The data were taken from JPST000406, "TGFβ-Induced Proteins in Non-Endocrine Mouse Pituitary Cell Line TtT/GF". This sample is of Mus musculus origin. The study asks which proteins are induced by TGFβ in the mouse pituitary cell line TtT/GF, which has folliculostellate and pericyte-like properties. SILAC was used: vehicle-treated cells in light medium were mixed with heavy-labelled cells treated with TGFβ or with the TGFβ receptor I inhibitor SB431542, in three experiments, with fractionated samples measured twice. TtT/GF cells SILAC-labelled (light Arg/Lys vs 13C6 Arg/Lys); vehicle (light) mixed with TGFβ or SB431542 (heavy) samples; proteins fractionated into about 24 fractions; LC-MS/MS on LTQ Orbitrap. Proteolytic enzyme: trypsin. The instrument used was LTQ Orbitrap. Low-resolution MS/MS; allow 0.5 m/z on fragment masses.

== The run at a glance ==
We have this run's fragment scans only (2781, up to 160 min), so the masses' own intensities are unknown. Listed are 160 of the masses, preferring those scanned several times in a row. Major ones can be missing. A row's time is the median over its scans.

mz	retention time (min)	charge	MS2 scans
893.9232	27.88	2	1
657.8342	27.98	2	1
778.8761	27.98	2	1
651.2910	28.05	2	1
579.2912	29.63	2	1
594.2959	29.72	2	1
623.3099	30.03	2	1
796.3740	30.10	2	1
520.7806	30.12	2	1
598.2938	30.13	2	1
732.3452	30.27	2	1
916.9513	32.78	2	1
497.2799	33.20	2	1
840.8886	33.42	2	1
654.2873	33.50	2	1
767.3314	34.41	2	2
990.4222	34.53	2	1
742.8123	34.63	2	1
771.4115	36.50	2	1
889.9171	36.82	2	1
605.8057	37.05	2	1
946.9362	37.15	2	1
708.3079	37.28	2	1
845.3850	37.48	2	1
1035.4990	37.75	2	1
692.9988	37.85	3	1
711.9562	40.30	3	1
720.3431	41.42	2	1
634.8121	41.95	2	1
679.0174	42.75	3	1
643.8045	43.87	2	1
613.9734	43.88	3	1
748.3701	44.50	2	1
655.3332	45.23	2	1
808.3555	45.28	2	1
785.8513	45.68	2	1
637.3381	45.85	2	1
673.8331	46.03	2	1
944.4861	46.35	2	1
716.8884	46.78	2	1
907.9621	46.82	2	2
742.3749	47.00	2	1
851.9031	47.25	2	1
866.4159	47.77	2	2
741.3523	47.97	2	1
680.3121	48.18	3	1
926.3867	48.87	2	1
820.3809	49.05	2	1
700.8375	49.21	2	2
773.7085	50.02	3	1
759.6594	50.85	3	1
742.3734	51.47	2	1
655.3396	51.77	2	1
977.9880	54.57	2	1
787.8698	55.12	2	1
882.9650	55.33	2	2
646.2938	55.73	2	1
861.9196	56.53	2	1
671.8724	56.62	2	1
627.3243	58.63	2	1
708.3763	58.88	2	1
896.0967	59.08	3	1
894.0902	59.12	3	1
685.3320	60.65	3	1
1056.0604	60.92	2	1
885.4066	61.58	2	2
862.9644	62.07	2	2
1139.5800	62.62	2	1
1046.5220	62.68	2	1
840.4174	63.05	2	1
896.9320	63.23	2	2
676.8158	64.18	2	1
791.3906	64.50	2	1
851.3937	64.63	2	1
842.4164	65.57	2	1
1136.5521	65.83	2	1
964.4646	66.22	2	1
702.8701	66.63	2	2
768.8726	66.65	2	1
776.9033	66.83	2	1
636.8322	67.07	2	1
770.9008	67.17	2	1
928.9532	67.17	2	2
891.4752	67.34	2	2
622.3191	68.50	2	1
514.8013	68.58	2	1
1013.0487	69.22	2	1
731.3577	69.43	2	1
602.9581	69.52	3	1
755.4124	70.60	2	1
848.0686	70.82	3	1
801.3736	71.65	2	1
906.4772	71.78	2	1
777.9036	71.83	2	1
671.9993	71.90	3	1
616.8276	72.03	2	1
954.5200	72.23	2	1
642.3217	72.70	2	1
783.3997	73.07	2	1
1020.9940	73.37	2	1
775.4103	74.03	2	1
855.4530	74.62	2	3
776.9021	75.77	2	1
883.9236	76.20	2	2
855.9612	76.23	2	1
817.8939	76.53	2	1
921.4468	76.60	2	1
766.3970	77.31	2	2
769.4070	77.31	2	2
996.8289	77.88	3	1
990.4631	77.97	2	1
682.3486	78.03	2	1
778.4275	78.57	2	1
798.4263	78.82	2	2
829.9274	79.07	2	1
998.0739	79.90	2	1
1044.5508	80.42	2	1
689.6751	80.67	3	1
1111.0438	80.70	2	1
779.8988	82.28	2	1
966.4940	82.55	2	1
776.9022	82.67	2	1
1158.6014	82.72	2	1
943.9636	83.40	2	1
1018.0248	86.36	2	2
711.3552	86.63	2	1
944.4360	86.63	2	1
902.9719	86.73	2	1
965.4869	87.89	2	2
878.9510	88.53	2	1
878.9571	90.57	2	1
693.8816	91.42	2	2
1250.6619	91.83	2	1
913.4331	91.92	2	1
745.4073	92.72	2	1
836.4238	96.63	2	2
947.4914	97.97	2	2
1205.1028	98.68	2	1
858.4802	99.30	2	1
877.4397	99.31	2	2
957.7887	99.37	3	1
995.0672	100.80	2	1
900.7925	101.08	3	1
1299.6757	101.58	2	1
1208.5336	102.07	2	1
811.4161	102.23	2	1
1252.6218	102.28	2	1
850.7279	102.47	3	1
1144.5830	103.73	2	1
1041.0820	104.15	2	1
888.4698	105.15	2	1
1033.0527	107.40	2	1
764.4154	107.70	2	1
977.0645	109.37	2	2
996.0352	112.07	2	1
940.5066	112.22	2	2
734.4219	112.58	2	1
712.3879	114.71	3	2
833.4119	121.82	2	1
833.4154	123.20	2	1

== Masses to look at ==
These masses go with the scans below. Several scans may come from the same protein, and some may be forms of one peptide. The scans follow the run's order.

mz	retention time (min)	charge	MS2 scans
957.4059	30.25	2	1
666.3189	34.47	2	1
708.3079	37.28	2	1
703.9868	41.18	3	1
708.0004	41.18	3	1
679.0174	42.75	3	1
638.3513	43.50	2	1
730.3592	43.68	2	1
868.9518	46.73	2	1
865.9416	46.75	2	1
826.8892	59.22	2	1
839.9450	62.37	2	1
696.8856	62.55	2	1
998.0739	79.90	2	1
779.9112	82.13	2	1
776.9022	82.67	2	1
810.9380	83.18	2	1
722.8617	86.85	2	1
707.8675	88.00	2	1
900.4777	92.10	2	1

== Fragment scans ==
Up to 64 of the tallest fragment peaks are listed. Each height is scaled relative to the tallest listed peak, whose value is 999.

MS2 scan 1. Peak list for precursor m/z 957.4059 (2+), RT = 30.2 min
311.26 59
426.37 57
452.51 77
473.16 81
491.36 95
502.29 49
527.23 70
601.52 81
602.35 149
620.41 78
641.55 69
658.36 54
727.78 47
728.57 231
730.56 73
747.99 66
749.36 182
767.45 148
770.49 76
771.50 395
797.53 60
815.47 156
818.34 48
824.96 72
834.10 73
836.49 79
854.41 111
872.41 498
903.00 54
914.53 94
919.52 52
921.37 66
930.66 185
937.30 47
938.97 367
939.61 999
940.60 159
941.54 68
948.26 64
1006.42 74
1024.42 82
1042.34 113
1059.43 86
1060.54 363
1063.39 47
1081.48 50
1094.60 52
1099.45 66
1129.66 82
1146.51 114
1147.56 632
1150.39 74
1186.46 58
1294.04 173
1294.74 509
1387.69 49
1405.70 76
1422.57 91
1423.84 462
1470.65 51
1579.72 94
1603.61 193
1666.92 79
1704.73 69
Assignments: 311.26 [y3 +TGK(+6)]; 426.37 [y4 +D]; 527.23 [y5 +T]; 641.55 [y6 +N]; 728.57 [y7 +S]; 815.47 [y8 +S]; 872.41 [y9 +G]; 1060.54 [y11 +TS]; 1147.56 [y12 +S]; 1294.74 [y13 +F]; 1423.84 [y14 +E]; 1579.72 [y16 +GV]; 1666.92 [y17 +S]; 834.10 [y17++]; 491.36 [b5]; 620.41 [b6 +E]; 767.45 [b7 +F]; 854.41 [b8 +S]; 1042.34 [b10 +TS]; 1099.45 [b11 +G]; 1186.46 [b12 +S]; 1387.69 [b14 +SN]; 1603.61 [b16 +TD]; 1704.73 [b17 +T]; 797.53 [y8-H2O]; 1129.66 [y12-H2O]; 1405.70 [y14-H2O]; 824.96 [y17-H2O++]; 473.16 [b5-H2O]; 602.35 [b6-H2O]; 749.36 [b7-H2O]; 836.49 [b8-H2O]; 937.30 [b9-H2O]; 1024.42 [b10-H2O]; 1081.48 [b11-H2O]; 1470.65 [b15-H2O]
Peptide candidates:
#1 SC(cam)SGVEFSTSGSSNTDTGK(+6), very strong, 99%
Source protein: Non-selective voltage-gated ion channel VDAC2 (Vdac2, Q60930)

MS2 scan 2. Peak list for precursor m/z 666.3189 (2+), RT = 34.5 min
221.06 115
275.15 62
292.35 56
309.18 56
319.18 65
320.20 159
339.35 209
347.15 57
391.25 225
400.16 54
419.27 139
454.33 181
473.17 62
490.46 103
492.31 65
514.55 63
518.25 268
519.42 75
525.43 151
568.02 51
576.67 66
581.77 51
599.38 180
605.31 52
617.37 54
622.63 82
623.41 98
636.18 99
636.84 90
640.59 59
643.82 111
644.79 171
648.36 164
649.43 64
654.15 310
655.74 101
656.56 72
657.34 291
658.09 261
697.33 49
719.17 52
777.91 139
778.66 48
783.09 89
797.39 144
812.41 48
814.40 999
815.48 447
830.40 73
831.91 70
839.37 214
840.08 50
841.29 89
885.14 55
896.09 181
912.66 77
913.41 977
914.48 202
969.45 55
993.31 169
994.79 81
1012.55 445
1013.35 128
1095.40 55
Assignments: 339.35 [y3 +TGR(+6)]; 454.33 [y4 +D]; 525.43 [y5 +A]; 654.15 [y6 +E]; 814.40 [y7 +C(cam)]; 913.41 [y8 +V]; 1012.55 [y9 +V]; 221.06 [b2 +YG]; 320.20 [b3 +V]; 419.27 [b4 +V]; 518.25 [b5 +V]; 993.31 [b9]; 797.39 [y7-NH3]; 292.35 [a3]; 391.25 [a4]; 490.46 [a5]; 657.34 [p-H2O++]; 519.42 [b5 M+1]; 815.48 [y7 M+1]; 914.48 [y8 M+1]
Peptide candidates:
#1 YGVVVC(cam)EADTGR(+6), very strong, 99%
Source protein: Mannose-1-phosphate guanylyltransferase catalytic subunit beta (Gmppb, Q8BTZ7)

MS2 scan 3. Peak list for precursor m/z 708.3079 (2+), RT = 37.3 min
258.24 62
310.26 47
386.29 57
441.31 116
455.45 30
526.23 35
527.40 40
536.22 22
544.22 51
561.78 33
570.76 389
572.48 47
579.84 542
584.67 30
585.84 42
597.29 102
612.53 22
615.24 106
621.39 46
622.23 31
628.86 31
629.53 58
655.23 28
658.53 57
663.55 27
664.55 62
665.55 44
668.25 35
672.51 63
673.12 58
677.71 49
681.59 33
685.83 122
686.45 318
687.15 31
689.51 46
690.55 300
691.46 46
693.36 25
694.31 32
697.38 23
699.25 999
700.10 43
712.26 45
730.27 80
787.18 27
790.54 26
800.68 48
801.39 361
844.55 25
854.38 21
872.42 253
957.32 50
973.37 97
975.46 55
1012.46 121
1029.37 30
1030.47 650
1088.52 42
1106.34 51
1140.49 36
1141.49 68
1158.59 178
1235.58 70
Assignments: 310.26 [y2 +ER(+6)]; 441.31 [y3 +M]; 572.48 [y4 +M]; 686.45 [y6 +GG]; 801.39 [y7 +D]; 872.42 [y8 +A]; 973.37 [y9 +T]; 1030.47 [y10 +G]; 1158.59 [y11 +Q]; 579.84 [y11++]; 258.24 [b2 +AW]; 386.29 [b3 +Q]; 615.24 [b6 +GTA]; 844.55 [b9 +DGG]; 975.46 [b10 +M]; 1235.58 [b12 +ME]; 854.38 [y8-H2O]; 1012.46 [y10-H2O]; 1140.49 [y11-H2O]; 1141.49 [y11-NH3]; 526.23 [b5-H2O]; 527.40 [b5-NH3]; 597.29 [b6-H2O]; 1088.52 [b11-H2O]; 699.25 [p-H2O++]
Peptide candidates:
#1 AWQGTADGGMMER(+6), very strong, 99%
Source protein: Scaffold attachment factor B1 (Safb, D3YXK2)

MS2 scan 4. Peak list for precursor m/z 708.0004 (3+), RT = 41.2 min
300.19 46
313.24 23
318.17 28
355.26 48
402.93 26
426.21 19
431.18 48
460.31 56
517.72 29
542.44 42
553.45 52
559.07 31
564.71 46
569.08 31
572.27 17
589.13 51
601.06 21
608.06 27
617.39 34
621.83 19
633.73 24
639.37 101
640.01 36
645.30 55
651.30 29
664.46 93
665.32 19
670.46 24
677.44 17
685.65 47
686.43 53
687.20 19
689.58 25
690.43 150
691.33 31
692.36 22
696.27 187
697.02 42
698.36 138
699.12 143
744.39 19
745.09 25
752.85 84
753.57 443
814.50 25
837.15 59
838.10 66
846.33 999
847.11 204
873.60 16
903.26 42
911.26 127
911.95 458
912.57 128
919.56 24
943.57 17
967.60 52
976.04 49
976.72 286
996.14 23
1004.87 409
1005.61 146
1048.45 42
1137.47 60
Assignments: 542.44 [y4]; 919.56 [y7 +DK(+6)Q]; 553.45 [y9++ +AD]; 639.37 [y11++ +TA]; 696.27 [y12++ +N]; 753.57 [y13++ +N]; 846.33 [y14++ +W]; 911.95 [y15++ +M]; 1004.87 [y17++ +GE]; 300.19 [b3 +LGE]; 431.18 [b4 +M]; 617.39 [b5 +W]; 664.46 [y17-H2O+++]; 976.72 [y16++ or b17-H2O++]
Peptide candidates:
#1 LGEMWNNTAADDK(+6)QPYEK(+6), very strong, 99%
Source protein: High mobility group protein B1 (Hmgb1, P63158)

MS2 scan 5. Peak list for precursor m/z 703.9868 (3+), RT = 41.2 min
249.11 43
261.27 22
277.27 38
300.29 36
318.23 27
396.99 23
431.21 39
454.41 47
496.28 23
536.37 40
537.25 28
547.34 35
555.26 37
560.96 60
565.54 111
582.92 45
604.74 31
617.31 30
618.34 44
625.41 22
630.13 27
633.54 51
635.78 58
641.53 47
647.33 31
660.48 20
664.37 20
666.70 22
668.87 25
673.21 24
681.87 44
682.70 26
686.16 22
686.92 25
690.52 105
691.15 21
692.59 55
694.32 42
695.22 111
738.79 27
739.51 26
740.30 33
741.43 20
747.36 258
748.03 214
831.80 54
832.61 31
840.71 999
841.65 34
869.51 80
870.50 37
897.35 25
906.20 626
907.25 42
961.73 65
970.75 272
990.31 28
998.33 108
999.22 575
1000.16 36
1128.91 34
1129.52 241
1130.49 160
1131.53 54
Against scan 4, the neutral mass is about 12.04 Da lighter. Shared peaks include scan 4's b3, b4 and b5. Shifted by that mass, divided by the ion's charge: that scan's y9++ to 547.34, y11++ to 633.54, y12++ to 690.52, y13++ to 747.36, y14++ to 840.71.
Assignments: 664.37 [y5]; 547.34 [y9++]; 582.92 [y10++ +A]; 633.54 [y11++ +T]; 690.52 [y12++ +N]; 747.36 [y13++ +N]; 840.71 [y14++ +W]; 906.20 [y15++ +M]; 970.75 [y16++ +E]; 999.22 [y17++ +G]; 300.29 [b3 +LGE]; 431.21 [b4 +M]; 617.31 [b5 +W]
Peptide candidates:
#1 LGEMWNNTAADDKQPYEK, very strong, 99%
Source protein: High mobility group protein B1 (Hmgb1, P63158)

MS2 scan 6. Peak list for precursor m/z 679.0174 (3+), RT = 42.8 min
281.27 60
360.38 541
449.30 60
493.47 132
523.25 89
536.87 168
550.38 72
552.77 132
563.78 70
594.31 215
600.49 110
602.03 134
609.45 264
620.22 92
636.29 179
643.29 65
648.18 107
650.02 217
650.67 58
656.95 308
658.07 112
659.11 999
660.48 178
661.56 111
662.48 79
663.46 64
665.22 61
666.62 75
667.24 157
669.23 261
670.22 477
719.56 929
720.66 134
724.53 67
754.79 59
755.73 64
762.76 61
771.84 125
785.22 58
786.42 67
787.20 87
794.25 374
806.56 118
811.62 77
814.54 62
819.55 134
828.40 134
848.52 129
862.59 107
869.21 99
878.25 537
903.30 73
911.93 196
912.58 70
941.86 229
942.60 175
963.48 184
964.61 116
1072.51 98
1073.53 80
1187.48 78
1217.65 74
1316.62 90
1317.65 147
Assignments: 281.27 [y2 +QK(+6)]; 493.47 [y4 +LV]; 719.56 [y6 +PE]; 360.38 [y6++]; 848.52 [y7 +E]; 963.48 [y8 +D]; 794.25 [y14++]; 862.59 [y15++ +H]; 911.93 [y16++ +V]; 449.30 [b4]; 643.29 [b6 +PP]; 1072.51 [b10]; 536.87 [b10++]; 1187.48 [b11 +D]; 594.31 [b11++]; 1316.62 [b12 +E]; 659.11 [b12++]; 771.84 [b14++ +PE]; 828.40 [b15++ +L]; 878.25 [b16++ +V]; 941.86 [b17++ +Q]; 650.02 [b12-H2O++]; 819.55 [b15-H2O++]; 720.66 [y6 M+1]; 964.61 [y8 M+1]; 1073.53 [b10 M+1]
Peptide candidates:
#1 VLVHPPQDGEDEPELVQK(+6), very strong, 99%
Source protein: ATP-dependent Clp protease proteolytic subunit, mitochondrial (Clpp, O88696)

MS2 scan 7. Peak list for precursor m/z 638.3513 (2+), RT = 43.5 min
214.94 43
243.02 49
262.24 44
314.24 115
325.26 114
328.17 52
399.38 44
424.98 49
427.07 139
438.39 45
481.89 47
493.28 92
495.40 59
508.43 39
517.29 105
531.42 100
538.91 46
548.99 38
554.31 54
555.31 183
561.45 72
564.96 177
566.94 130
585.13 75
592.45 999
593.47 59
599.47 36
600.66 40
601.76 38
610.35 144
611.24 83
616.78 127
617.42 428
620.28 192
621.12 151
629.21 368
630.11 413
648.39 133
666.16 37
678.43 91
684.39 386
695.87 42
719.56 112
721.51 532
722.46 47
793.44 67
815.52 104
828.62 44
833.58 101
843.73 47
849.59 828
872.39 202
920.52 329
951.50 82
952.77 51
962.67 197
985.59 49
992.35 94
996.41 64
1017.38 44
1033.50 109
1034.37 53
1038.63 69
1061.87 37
Assignments: 325.26 [y3 +SGR(+6)]; 438.39 [y4 +L]; 495.40 [y5 +G]; 592.45 [y6 +P]; 721.51 [y7 +E]; 849.59 [y8 +Q]; 962.67 [y9 +I]; 481.89 [y9++]; 531.42 [y10++ +V]; 314.24 [b3 +VDV]; 555.31 [b5 +IQ]; 684.39 [b6 +E]; 951.50 [b9 +PGL]; 1038.63 [b10 +S]; 399.38 [a4]; 629.21 [p-H2O++]; 593.47 [y6 M+1]; 722.46 [y7 M+1]
Peptide candidates:
#1 VDVIQEPGLSGR(+6), very strong, 99%
Source protein: Thioredoxin-related transmembrane protein 4 (Tmx4, Q8C0L0)

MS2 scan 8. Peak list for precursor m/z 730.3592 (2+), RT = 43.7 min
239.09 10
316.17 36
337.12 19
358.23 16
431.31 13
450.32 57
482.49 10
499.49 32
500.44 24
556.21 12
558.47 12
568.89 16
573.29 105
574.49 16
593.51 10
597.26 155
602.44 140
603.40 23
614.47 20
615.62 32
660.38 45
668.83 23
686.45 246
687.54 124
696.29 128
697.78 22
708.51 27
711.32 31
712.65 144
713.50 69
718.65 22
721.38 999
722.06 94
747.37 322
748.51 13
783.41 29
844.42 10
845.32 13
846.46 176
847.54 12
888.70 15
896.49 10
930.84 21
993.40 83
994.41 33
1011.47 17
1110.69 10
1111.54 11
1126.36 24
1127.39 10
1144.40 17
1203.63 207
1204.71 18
Assignments: 316.17 [y2 +YK(+6)]; 431.31 [y3 +D]; 660.38 [y6 +GGD]; 747.37 [y7 +S]; 846.46 [y8 +V]; 993.40 [y9 +F]; 1203.63 [y11 +PL]; 602.44 [y11++]; 450.32 [b4-NH3]; 597.26 [b5-NH3]; 696.29 [b6-NH3]; 783.41 [b7-NH3]; 721.38 [p-H2O++]; 748.51 [y7 M+1]; 847.54 [y8 M+1]; 994.41 [y9 M+1]; 1204.71 [y11 M+1]
Peptide candidates:
#1 QQPLFVSGGDDYK(+6), very strong, 99%
Source protein: Coatomer subunit alpha (Copa, Q8CIE6)

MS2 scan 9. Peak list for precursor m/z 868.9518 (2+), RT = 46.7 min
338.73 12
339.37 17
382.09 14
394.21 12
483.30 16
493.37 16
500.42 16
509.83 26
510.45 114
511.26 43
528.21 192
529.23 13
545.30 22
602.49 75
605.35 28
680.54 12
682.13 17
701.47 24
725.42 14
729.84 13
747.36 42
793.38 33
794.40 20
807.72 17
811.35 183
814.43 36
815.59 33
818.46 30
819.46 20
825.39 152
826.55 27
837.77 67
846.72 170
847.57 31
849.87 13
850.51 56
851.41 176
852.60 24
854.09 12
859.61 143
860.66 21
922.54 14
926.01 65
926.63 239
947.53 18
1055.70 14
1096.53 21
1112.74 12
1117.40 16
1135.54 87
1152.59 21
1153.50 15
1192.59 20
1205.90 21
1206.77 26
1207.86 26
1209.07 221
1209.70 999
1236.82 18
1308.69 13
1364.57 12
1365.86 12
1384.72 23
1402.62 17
Assignments: 545.30 [y5]; 602.49 [y6 +G]; 701.47 [y7 +V]; 926.63 [y10 +PGA]; 1209.70 [y13 +PGE]; 605.35 [y13++]; 747.36 [y16++ +QGV]; 528.21 [b6]; 811.35 [b9 +PGE]; 1135.54 [b13]; 793.38 [b9-H2O]; 1384.72 [b16-H2O]; 529.23 [b6 M+1]
Peptide candidates:
#1 AGDQGVPGEPGAVGPLGPR(+6), very strong, 99%
Source protein: Collagen alpha-2(V) chain (Col5a2, Q3U962)

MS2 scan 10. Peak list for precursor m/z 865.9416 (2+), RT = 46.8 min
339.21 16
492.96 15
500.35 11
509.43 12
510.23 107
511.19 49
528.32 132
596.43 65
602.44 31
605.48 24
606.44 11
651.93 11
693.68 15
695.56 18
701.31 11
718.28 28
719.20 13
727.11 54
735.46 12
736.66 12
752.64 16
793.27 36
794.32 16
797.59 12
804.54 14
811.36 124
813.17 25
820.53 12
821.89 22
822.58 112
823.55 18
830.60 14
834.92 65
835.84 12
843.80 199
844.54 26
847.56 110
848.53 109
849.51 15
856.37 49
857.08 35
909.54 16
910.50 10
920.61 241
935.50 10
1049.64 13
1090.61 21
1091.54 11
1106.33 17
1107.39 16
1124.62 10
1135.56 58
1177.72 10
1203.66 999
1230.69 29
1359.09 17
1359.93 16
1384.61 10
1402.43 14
Against scan 9, this peptide measures about 6.02 Da lighter. Recurring here: that scan's b6, b9 and b13. Shifted by that mass, divided by the ion's charge: that scan's y6 to 596.43, y10 to 920.61, y13 to 1203.66, y13++ to 602.44.
Assignments: 596.43 [y6]; 920.61 [y10]; 1203.66 [y13 +PGE]; 602.44 [y13++]; 528.32 [b6]; 811.36 [b9 +PGE]; 1135.56 [b13]; 510.23 [b6-H2O]; 857.08 [p-H2O++]
Peptide candidates:
#1 AGDQGVPGEPGAVGPLGPR, very strong, 99%
Source protein: Collagen alpha-2(V) chain (Col5a2, Q3U962)

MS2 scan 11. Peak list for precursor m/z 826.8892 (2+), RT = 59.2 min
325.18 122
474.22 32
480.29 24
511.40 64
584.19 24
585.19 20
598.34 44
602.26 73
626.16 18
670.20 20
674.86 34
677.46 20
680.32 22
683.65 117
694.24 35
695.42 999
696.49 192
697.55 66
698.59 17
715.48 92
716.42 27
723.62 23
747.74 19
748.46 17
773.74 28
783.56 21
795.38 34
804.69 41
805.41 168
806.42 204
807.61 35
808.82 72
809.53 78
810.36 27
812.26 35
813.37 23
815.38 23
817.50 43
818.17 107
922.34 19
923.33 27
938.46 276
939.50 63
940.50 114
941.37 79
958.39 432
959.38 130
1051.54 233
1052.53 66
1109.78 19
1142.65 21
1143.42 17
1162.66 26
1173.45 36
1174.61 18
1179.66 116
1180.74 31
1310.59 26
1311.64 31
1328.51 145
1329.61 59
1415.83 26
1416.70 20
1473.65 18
Assignments: 325.18 [y3 +SGR(+6)]; 511.40 [y4 +W]; 598.34 [y5 +S]; 695.42 [y6 +P]; 938.46 [y8 +DQ]; 1051.54 [y9 +L]; 1179.66 [y10 +Q]; 683.65 [y11++ +W]; 474.22 [b4]; 602.26 [b5 +Q]; 715.48 [b6 +L]; 958.39 [b8 +DQ]; 1142.65 [b10 +PS]; 1328.51 [b11 +W]; 677.46 [y6-H2O]; 805.41 [y7-H2O]; 806.42 [y7-NH3]; 1162.66 [y10-NH3]; 584.19 [b5-H2O]; 940.50 [b8-H2O]; 1310.59 [b11-H2O]; 1311.64 [b11-NH3]; 818.17 [p-H2O++]; 696.49 [y6 M+1]; 716.42 [b6 M+1]; 807.61 [y7-NH3 M+1]; 939.50 [y8 M+1]; 959.38 [b8 M+1]; 1052.53 [y9 M+1]; 1180.74 [y10 M+1]; 1329.61 [b11 M+1]
Peptide candidates:
#1 ASEWQLDQPSWSGR(+6), very strong, 99%
Source protein: Adaptin ear-binding coat-associated protein 2 (Necap2, Q9D1J1)

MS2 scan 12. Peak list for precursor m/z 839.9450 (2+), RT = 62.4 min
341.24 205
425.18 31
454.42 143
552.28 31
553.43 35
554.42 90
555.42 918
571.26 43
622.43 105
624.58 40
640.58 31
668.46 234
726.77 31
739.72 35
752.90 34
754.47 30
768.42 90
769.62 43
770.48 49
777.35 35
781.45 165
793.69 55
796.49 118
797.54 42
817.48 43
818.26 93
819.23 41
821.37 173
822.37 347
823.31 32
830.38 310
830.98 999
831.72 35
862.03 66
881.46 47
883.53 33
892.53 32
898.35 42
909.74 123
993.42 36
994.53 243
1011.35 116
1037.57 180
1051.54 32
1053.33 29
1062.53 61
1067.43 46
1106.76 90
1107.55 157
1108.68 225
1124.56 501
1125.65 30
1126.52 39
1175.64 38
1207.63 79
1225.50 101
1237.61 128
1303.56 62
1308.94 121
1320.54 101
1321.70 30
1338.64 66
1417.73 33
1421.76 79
Assignments: 341.24 [y2 +C(cam)R(+6)]; 454.42 [y3 +I]; 555.42 [y4 +T]; 668.46 [y5 +I]; 781.45 [y6 +L]; 909.74 [y7 +Q]; 1037.57 [y8 +Q]; 1108.68 [y9 +A]; 1237.61 [y10 +E]; 1308.94 [y11 +A]; 1421.76 [y12 +I]; 571.26 [b5]; 770.48 [b7 +AQ]; 898.35 [b8 +Q]; 1011.35 [b9 +L]; 1124.56 [b10 +I]; 1225.50 [b11 +T]; 1338.64 [b12 +I]; 892.53 [y7-NH3]; 425.18 [b4-NH3]; 553.43 [b5-H2O]; 554.42 [b5-NH3]; 881.46 [b8-NH3]; 993.42 [b9-H2O]; 994.53 [b9-NH3]; 1106.76 [b10-H2O]; 1107.55 [b10-NH3]; 1207.63 [b11-H2O]; 830.98 [p-H2O++]; 1125.65 [b10 M+1]
Peptide candidates:
#1 QEIAEAQQLITIC(cam)R(+6), very strong, 99%
Source protein: Coatomer subunit alpha (Copa, Q8CIE6)

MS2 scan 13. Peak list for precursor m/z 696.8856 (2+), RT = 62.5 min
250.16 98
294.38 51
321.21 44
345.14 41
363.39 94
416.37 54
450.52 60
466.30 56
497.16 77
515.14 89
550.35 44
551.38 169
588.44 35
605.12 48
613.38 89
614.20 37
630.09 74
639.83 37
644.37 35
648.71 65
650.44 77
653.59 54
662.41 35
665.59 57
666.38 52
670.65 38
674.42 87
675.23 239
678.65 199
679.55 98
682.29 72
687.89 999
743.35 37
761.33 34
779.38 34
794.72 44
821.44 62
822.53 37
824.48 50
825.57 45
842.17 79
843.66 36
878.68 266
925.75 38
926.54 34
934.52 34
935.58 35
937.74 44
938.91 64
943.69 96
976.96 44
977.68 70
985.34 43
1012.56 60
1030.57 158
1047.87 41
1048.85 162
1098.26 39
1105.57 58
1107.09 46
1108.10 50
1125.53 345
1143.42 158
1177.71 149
Assignments: 250.16 [y2 +PK(+6)]; 363.39 [y3 +L]; 450.52 [y4 +S]; 551.38 [y5 +T]; 650.44 [y6 +V]; 878.68 [y8 +DL]; 977.68 [y9 +V]; 1048.85 [y10 +A]; 1177.71 [y11 +E]; 345.14 [b3 +NTE]; 416.37 [b4 +A]; 515.14 [b5 +V]; 743.35 [b7 +DL]; 943.69 [b9 +VT]; 1030.57 [b10 +S]; 1143.42 [b11 +L]; 497.16 [b5-H2O]; 613.38 [b6-NH3]; 824.48 [b8-H2O]; 1012.56 [b10-H2O]; 1125.53 [b11-H2O]; 687.89 [p-H2O++]; 614.20 [b6-NH3 M+1]
Peptide candidates:
#1 NTEAVDLVTSLPK(+6), very strong, 99%
Source protein: Large ribosomal subunit protein bL27m (Mrpl27, Q99N92)

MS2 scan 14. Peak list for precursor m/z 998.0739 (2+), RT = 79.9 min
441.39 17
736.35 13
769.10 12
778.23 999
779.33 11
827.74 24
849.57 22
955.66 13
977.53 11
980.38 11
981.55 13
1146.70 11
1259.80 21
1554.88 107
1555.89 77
Assignments: 849.57 [y8]; 1259.80 [y12]; 1554.88 [y15 +PPT]; 778.23 [y15++]; 827.74 [y16++ +V]; 441.39 [b4]; 1146.70 [b11]; 1555.89 [y15 M+1]
Peptide candidates:
#1 VELVPPTPAEIPTAIQSVK(+6), weak, 60%
Source protein: ATP synthase F(0) complex subunit g, mitochondrial (Atp5mg, Q9CPQ8), if the peptide is right

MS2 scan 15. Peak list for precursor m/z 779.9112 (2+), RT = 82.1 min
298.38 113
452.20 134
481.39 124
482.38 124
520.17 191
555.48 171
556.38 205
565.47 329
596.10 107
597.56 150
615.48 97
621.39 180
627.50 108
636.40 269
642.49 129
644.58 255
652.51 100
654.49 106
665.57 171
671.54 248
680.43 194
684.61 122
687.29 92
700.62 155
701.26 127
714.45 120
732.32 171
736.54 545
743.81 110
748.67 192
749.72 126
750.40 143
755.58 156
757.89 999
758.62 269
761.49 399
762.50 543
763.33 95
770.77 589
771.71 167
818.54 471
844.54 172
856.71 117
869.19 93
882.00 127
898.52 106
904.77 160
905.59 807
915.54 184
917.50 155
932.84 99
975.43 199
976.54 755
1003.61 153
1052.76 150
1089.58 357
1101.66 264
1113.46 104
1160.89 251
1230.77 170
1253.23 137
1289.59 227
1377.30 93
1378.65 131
Assignments: 556.38 [y4]; 671.54 [y5 +D]; 818.54 [y6 +F]; 905.59 [y7 +S]; 976.54 [y8 +A]; 1089.58 [y9 +L]; 1160.89 [y10 +A]; 1289.59 [y11 +E]; 654.49 [b7]; 1003.61 [b10 +SFD]; 1378.65 [b13 +YIV]; 452.20 [b5-H2O]; 565.47 [b6-H2O]; 555.48 [a6]; 770.77 [p-H2O++]
Peptide candidates:
#1 TPAEALASFDYIVR(+6), very strong, 99%
Source protein: Prostaglandin E synthase 2 (Ptges2, Q8BWM0)

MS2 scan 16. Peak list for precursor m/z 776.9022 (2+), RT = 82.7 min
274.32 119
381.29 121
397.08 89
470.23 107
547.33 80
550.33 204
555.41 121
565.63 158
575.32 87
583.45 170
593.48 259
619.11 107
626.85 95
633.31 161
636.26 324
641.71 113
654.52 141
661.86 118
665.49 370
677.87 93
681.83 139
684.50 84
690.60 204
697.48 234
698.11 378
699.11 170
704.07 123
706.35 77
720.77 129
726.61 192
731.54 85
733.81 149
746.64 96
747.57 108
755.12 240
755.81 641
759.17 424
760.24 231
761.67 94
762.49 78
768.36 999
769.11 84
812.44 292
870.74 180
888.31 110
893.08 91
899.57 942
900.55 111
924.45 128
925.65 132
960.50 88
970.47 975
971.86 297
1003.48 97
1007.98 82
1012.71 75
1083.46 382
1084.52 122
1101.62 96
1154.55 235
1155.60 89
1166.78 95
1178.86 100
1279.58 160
Against scan 15, the neutral mass is about 6.02 Da lighter. Recurring here: that scan's b7 and b10. Moved by the same mass: scan 15's y4 to 550.33, y5 to 665.49, y6 to 812.44, y7 to 899.57, y8 to 970.47.
Assignments: 274.32 [y2 +VR]; 550.33 [y4 +YI]; 665.49 [y5 +D]; 812.44 [y6 +F]; 899.57 [y7 +S]; 970.47 [y8 +A]; 1083.46 [y9 +L]; 1154.55 [y10 +A]; 677.87 [y12++ +AE]; 726.61 [y13++ +P]; 470.23 [b5]; 583.45 [b6 +L]; 654.52 [b7 +A]; 888.31 [b9 +SF]; 1003.48 [b10 +D]; 1279.58 [b12 +YI]; 381.29 [b4-H2O]; 636.26 [b7-H2O]; 555.41 [a6]; 768.36 [p-H2O++]; 900.55 [y7 M+1]; 1084.52 [y9 M+1]; 1155.60 [y10 M+1]
Peptide candidates:
#1 TPAEALASFDYIVR, very strong, 99%
Source protein: Prostaglandin E synthase 2 (Ptges2, Q8BWM0)

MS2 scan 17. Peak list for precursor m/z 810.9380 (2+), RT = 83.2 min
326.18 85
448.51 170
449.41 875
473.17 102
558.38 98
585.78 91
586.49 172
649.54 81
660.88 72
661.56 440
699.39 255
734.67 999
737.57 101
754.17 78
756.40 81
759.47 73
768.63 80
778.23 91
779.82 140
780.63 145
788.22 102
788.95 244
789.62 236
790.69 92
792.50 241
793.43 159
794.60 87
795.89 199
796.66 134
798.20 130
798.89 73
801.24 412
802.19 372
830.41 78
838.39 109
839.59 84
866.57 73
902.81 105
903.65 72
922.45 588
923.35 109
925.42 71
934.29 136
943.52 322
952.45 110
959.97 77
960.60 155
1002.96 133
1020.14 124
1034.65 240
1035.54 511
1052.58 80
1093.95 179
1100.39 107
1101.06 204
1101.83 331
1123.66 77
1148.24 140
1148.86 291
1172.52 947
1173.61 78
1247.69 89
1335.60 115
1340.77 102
Assignments: 449.41 [y4]; 661.56 [y6 +PD]; 922.45 [y8 +NF]; 1035.54 [y9 +I]; 1148.86 [y10 +I]; 1247.69 [y11 +V]; 737.57 [y13++ +PE]; 473.17 [b4]; 586.49 [b5 +I]; 699.39 [b6 +I]; 960.60 [b8 +NF]; 1172.52 [b10 +PD]; 1340.77 [b12 +PA]; 943.52 [b8-NH3]; 558.38 [a5]; 923.35 [y8 M+1]; 1173.61 [b10 M+1]
Peptide candidates:
#1 FPEVIINFPDPAQK(+6), very strong, 99%
Source protein: Vigilin (Hdlbp, Q8VDJ3)

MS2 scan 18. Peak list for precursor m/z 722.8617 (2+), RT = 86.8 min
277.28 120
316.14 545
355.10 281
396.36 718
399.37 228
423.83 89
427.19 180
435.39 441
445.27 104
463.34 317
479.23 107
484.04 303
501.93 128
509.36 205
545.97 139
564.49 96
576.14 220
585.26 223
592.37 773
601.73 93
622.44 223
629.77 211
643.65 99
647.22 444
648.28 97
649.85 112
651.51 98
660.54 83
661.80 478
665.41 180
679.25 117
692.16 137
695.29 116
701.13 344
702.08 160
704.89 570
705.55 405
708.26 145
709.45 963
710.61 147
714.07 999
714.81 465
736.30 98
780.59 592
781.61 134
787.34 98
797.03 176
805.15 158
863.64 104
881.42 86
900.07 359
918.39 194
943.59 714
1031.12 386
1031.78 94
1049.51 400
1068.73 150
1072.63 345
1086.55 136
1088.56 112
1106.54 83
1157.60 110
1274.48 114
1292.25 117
Assignments: 396.36 [y3 +GWK(+6)]; 509.36 [y4 +I]; 622.44 [y5 +L]; 709.45 [y6 +S]; 780.59 [y7 +A]; 943.59 [y8 +Y]; 1072.63 [y9 +E]; 665.41 [b5]; 736.30 [b6 +A]; 1049.51 [b9 +SLI]; 1106.54 [b10 +G]; 355.10 [b3-H2O]; 647.22 [b5-H2O]; 918.39 [b8-H2O]; 1088.56 [b10-H2O]; 714.07 [p-H2O++]; 648.28 [b5-H2O M+1]; 710.61 [y6 M+1]; 781.61 [y7 M+1]
Peptide candidates:
#1 EGWEYASLIGWK(+6), very strong, 99%
Source protein: Myoferlin (Myof, Q69ZN7)

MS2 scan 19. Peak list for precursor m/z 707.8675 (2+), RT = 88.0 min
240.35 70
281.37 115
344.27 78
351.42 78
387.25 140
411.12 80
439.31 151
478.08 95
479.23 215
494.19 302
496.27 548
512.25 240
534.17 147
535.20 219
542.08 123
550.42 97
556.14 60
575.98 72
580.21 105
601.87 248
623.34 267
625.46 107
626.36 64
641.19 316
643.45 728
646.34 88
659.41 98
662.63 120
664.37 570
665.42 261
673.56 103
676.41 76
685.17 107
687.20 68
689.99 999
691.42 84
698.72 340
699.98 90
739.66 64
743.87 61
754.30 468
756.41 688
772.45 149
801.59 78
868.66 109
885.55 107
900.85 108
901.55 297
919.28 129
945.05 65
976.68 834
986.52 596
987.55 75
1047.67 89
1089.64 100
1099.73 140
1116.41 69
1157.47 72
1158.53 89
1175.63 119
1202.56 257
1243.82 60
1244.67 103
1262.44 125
Assignments: 240.35 [y2 +SK(+6)]; 496.27 [y4 +QQ]; 643.45 [y5 +F]; 756.41 [y6 +L]; 885.55 [y7 +E]; 986.52 [y8 +T]; 494.19 [y8++]; 1099.73 [y9 +L]; 550.42 [y9++]; 659.41 [b5]; 772.45 [b6 +L]; 919.28 [b7 +F]; 1047.67 [b8 +Q]; 1175.63 [b9 +Q]; 1262.44 [b10 +S]; 479.23 [y4-NH3]; 411.12 [b3-H2O]; 512.25 [b4-H2O]; 641.19 [b5-H2O]; 754.30 [b6-H2O]; 901.55 [b7-H2O]; 1157.47 [b9-H2O]; 1158.53 [b9-NH3]; 1244.67 [b10-H2O]; 698.72 [p-H2O++]; 987.55 [y8 M+1]
Peptide candidates:
#1 EWLTELFQQSK(+6), very strong, 99%
Source protein: Eukaryotic translation initiation factor 4 gamma 2 (Eif4g2, G3XA17)

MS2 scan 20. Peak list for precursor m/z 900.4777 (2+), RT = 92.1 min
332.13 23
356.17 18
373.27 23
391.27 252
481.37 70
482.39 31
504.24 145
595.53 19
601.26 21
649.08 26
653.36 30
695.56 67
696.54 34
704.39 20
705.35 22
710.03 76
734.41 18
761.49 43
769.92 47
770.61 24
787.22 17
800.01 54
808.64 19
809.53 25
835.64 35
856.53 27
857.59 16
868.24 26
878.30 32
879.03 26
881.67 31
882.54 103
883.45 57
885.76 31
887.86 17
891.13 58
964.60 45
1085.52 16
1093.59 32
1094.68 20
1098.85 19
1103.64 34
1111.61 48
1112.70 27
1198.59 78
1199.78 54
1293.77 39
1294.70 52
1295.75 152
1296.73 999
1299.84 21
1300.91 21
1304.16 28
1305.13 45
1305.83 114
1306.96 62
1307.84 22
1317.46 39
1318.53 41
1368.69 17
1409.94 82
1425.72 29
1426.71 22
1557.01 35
Assignments: 595.53 [y5]; 1296.73 [y11]; 649.08 [y11++]; 1409.94 [y12 +I]; 1557.01 [y13 +F]; 391.27 [b3 +NEF]; 504.24 [b4 +I]; 601.26 [b5 +P]; 1318.53 [b11]; 373.27 [b3-H2O]
Peptide candidates:
#1 NEFIPTNFEILSLEK(+6), very strong, 99%
Source protein: Insulin-degrading enzyme (Ide, Q9JHR7)

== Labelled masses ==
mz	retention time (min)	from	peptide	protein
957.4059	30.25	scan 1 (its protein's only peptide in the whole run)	SC(cam)SGVEFSTSGSSNTDTGK(+6)	Vdac2 (rests on one peptide)
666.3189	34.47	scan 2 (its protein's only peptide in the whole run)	YGVVVC(cam)EADTGR(+6)	Gmppb (rests on one peptide)
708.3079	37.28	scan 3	AWQGTADGGMMER(+6)	Safb
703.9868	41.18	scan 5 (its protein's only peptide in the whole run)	LGEMWNNTAADDKQPYEK	Hmgb1 (rests on one peptide)
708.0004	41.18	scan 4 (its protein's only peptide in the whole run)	LGEMWNNTAADDK(+6)QPYEK(+6)	Hmgb1 (rests on one peptide)
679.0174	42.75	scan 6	VLVHPPQDGEDEPELVQK(+6)	Clpp
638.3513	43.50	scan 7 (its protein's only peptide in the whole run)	VDVIQEPGLSGR(+6)	Tmx4 (rests on one peptide)
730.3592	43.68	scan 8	QQPLFVSGGDDYK(+6)	Copa
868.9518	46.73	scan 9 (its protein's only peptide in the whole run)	AGDQGVPGEPGAVGPLGPR(+6)	Col5a2 (rests on one peptide)
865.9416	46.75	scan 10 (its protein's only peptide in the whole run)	AGDQGVPGEPGAVGPLGPR	Col5a2 (rests on one peptide)
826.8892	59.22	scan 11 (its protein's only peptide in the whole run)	ASEWQLDQPSWSGR(+6)	Necap2 (rests on one peptide)
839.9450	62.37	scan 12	QEIAEAQQLITIC(cam)R(+6)	Copa
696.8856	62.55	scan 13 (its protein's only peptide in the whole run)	NTEAVDLVTSLPK(+6)	Mrpl27 (rests on one peptide)
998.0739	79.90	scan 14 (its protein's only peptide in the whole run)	VELVPPTPAEIPTAIQSVK(+6) (uncertain)	Atp5mg, if the peptide is right (rests on one peptide)
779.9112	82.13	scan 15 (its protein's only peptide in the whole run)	TPAEALASFDYIVR(+6)	Ptges2 (rests on one peptide)
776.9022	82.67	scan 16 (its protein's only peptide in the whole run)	TPAEALASFDYIVR	Ptges2 (rests on one peptide)
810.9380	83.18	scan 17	FPEVIINFPDPAQK(+6)	Hdlbp
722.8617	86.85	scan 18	EGWEYASLIGWK(+6)	Myof
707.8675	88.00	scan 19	EWLTELFQQSK(+6)	Eif4g2
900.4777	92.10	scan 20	NEFIPTNFEILSLEK(+6)	Ide

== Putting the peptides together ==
- Scans 8 and 12: 2 peptides of Coatomer subunit alpha (Copa, Q8CIE6). These scans cover residues 62-74 and 1045-1058 of its 1224 residues.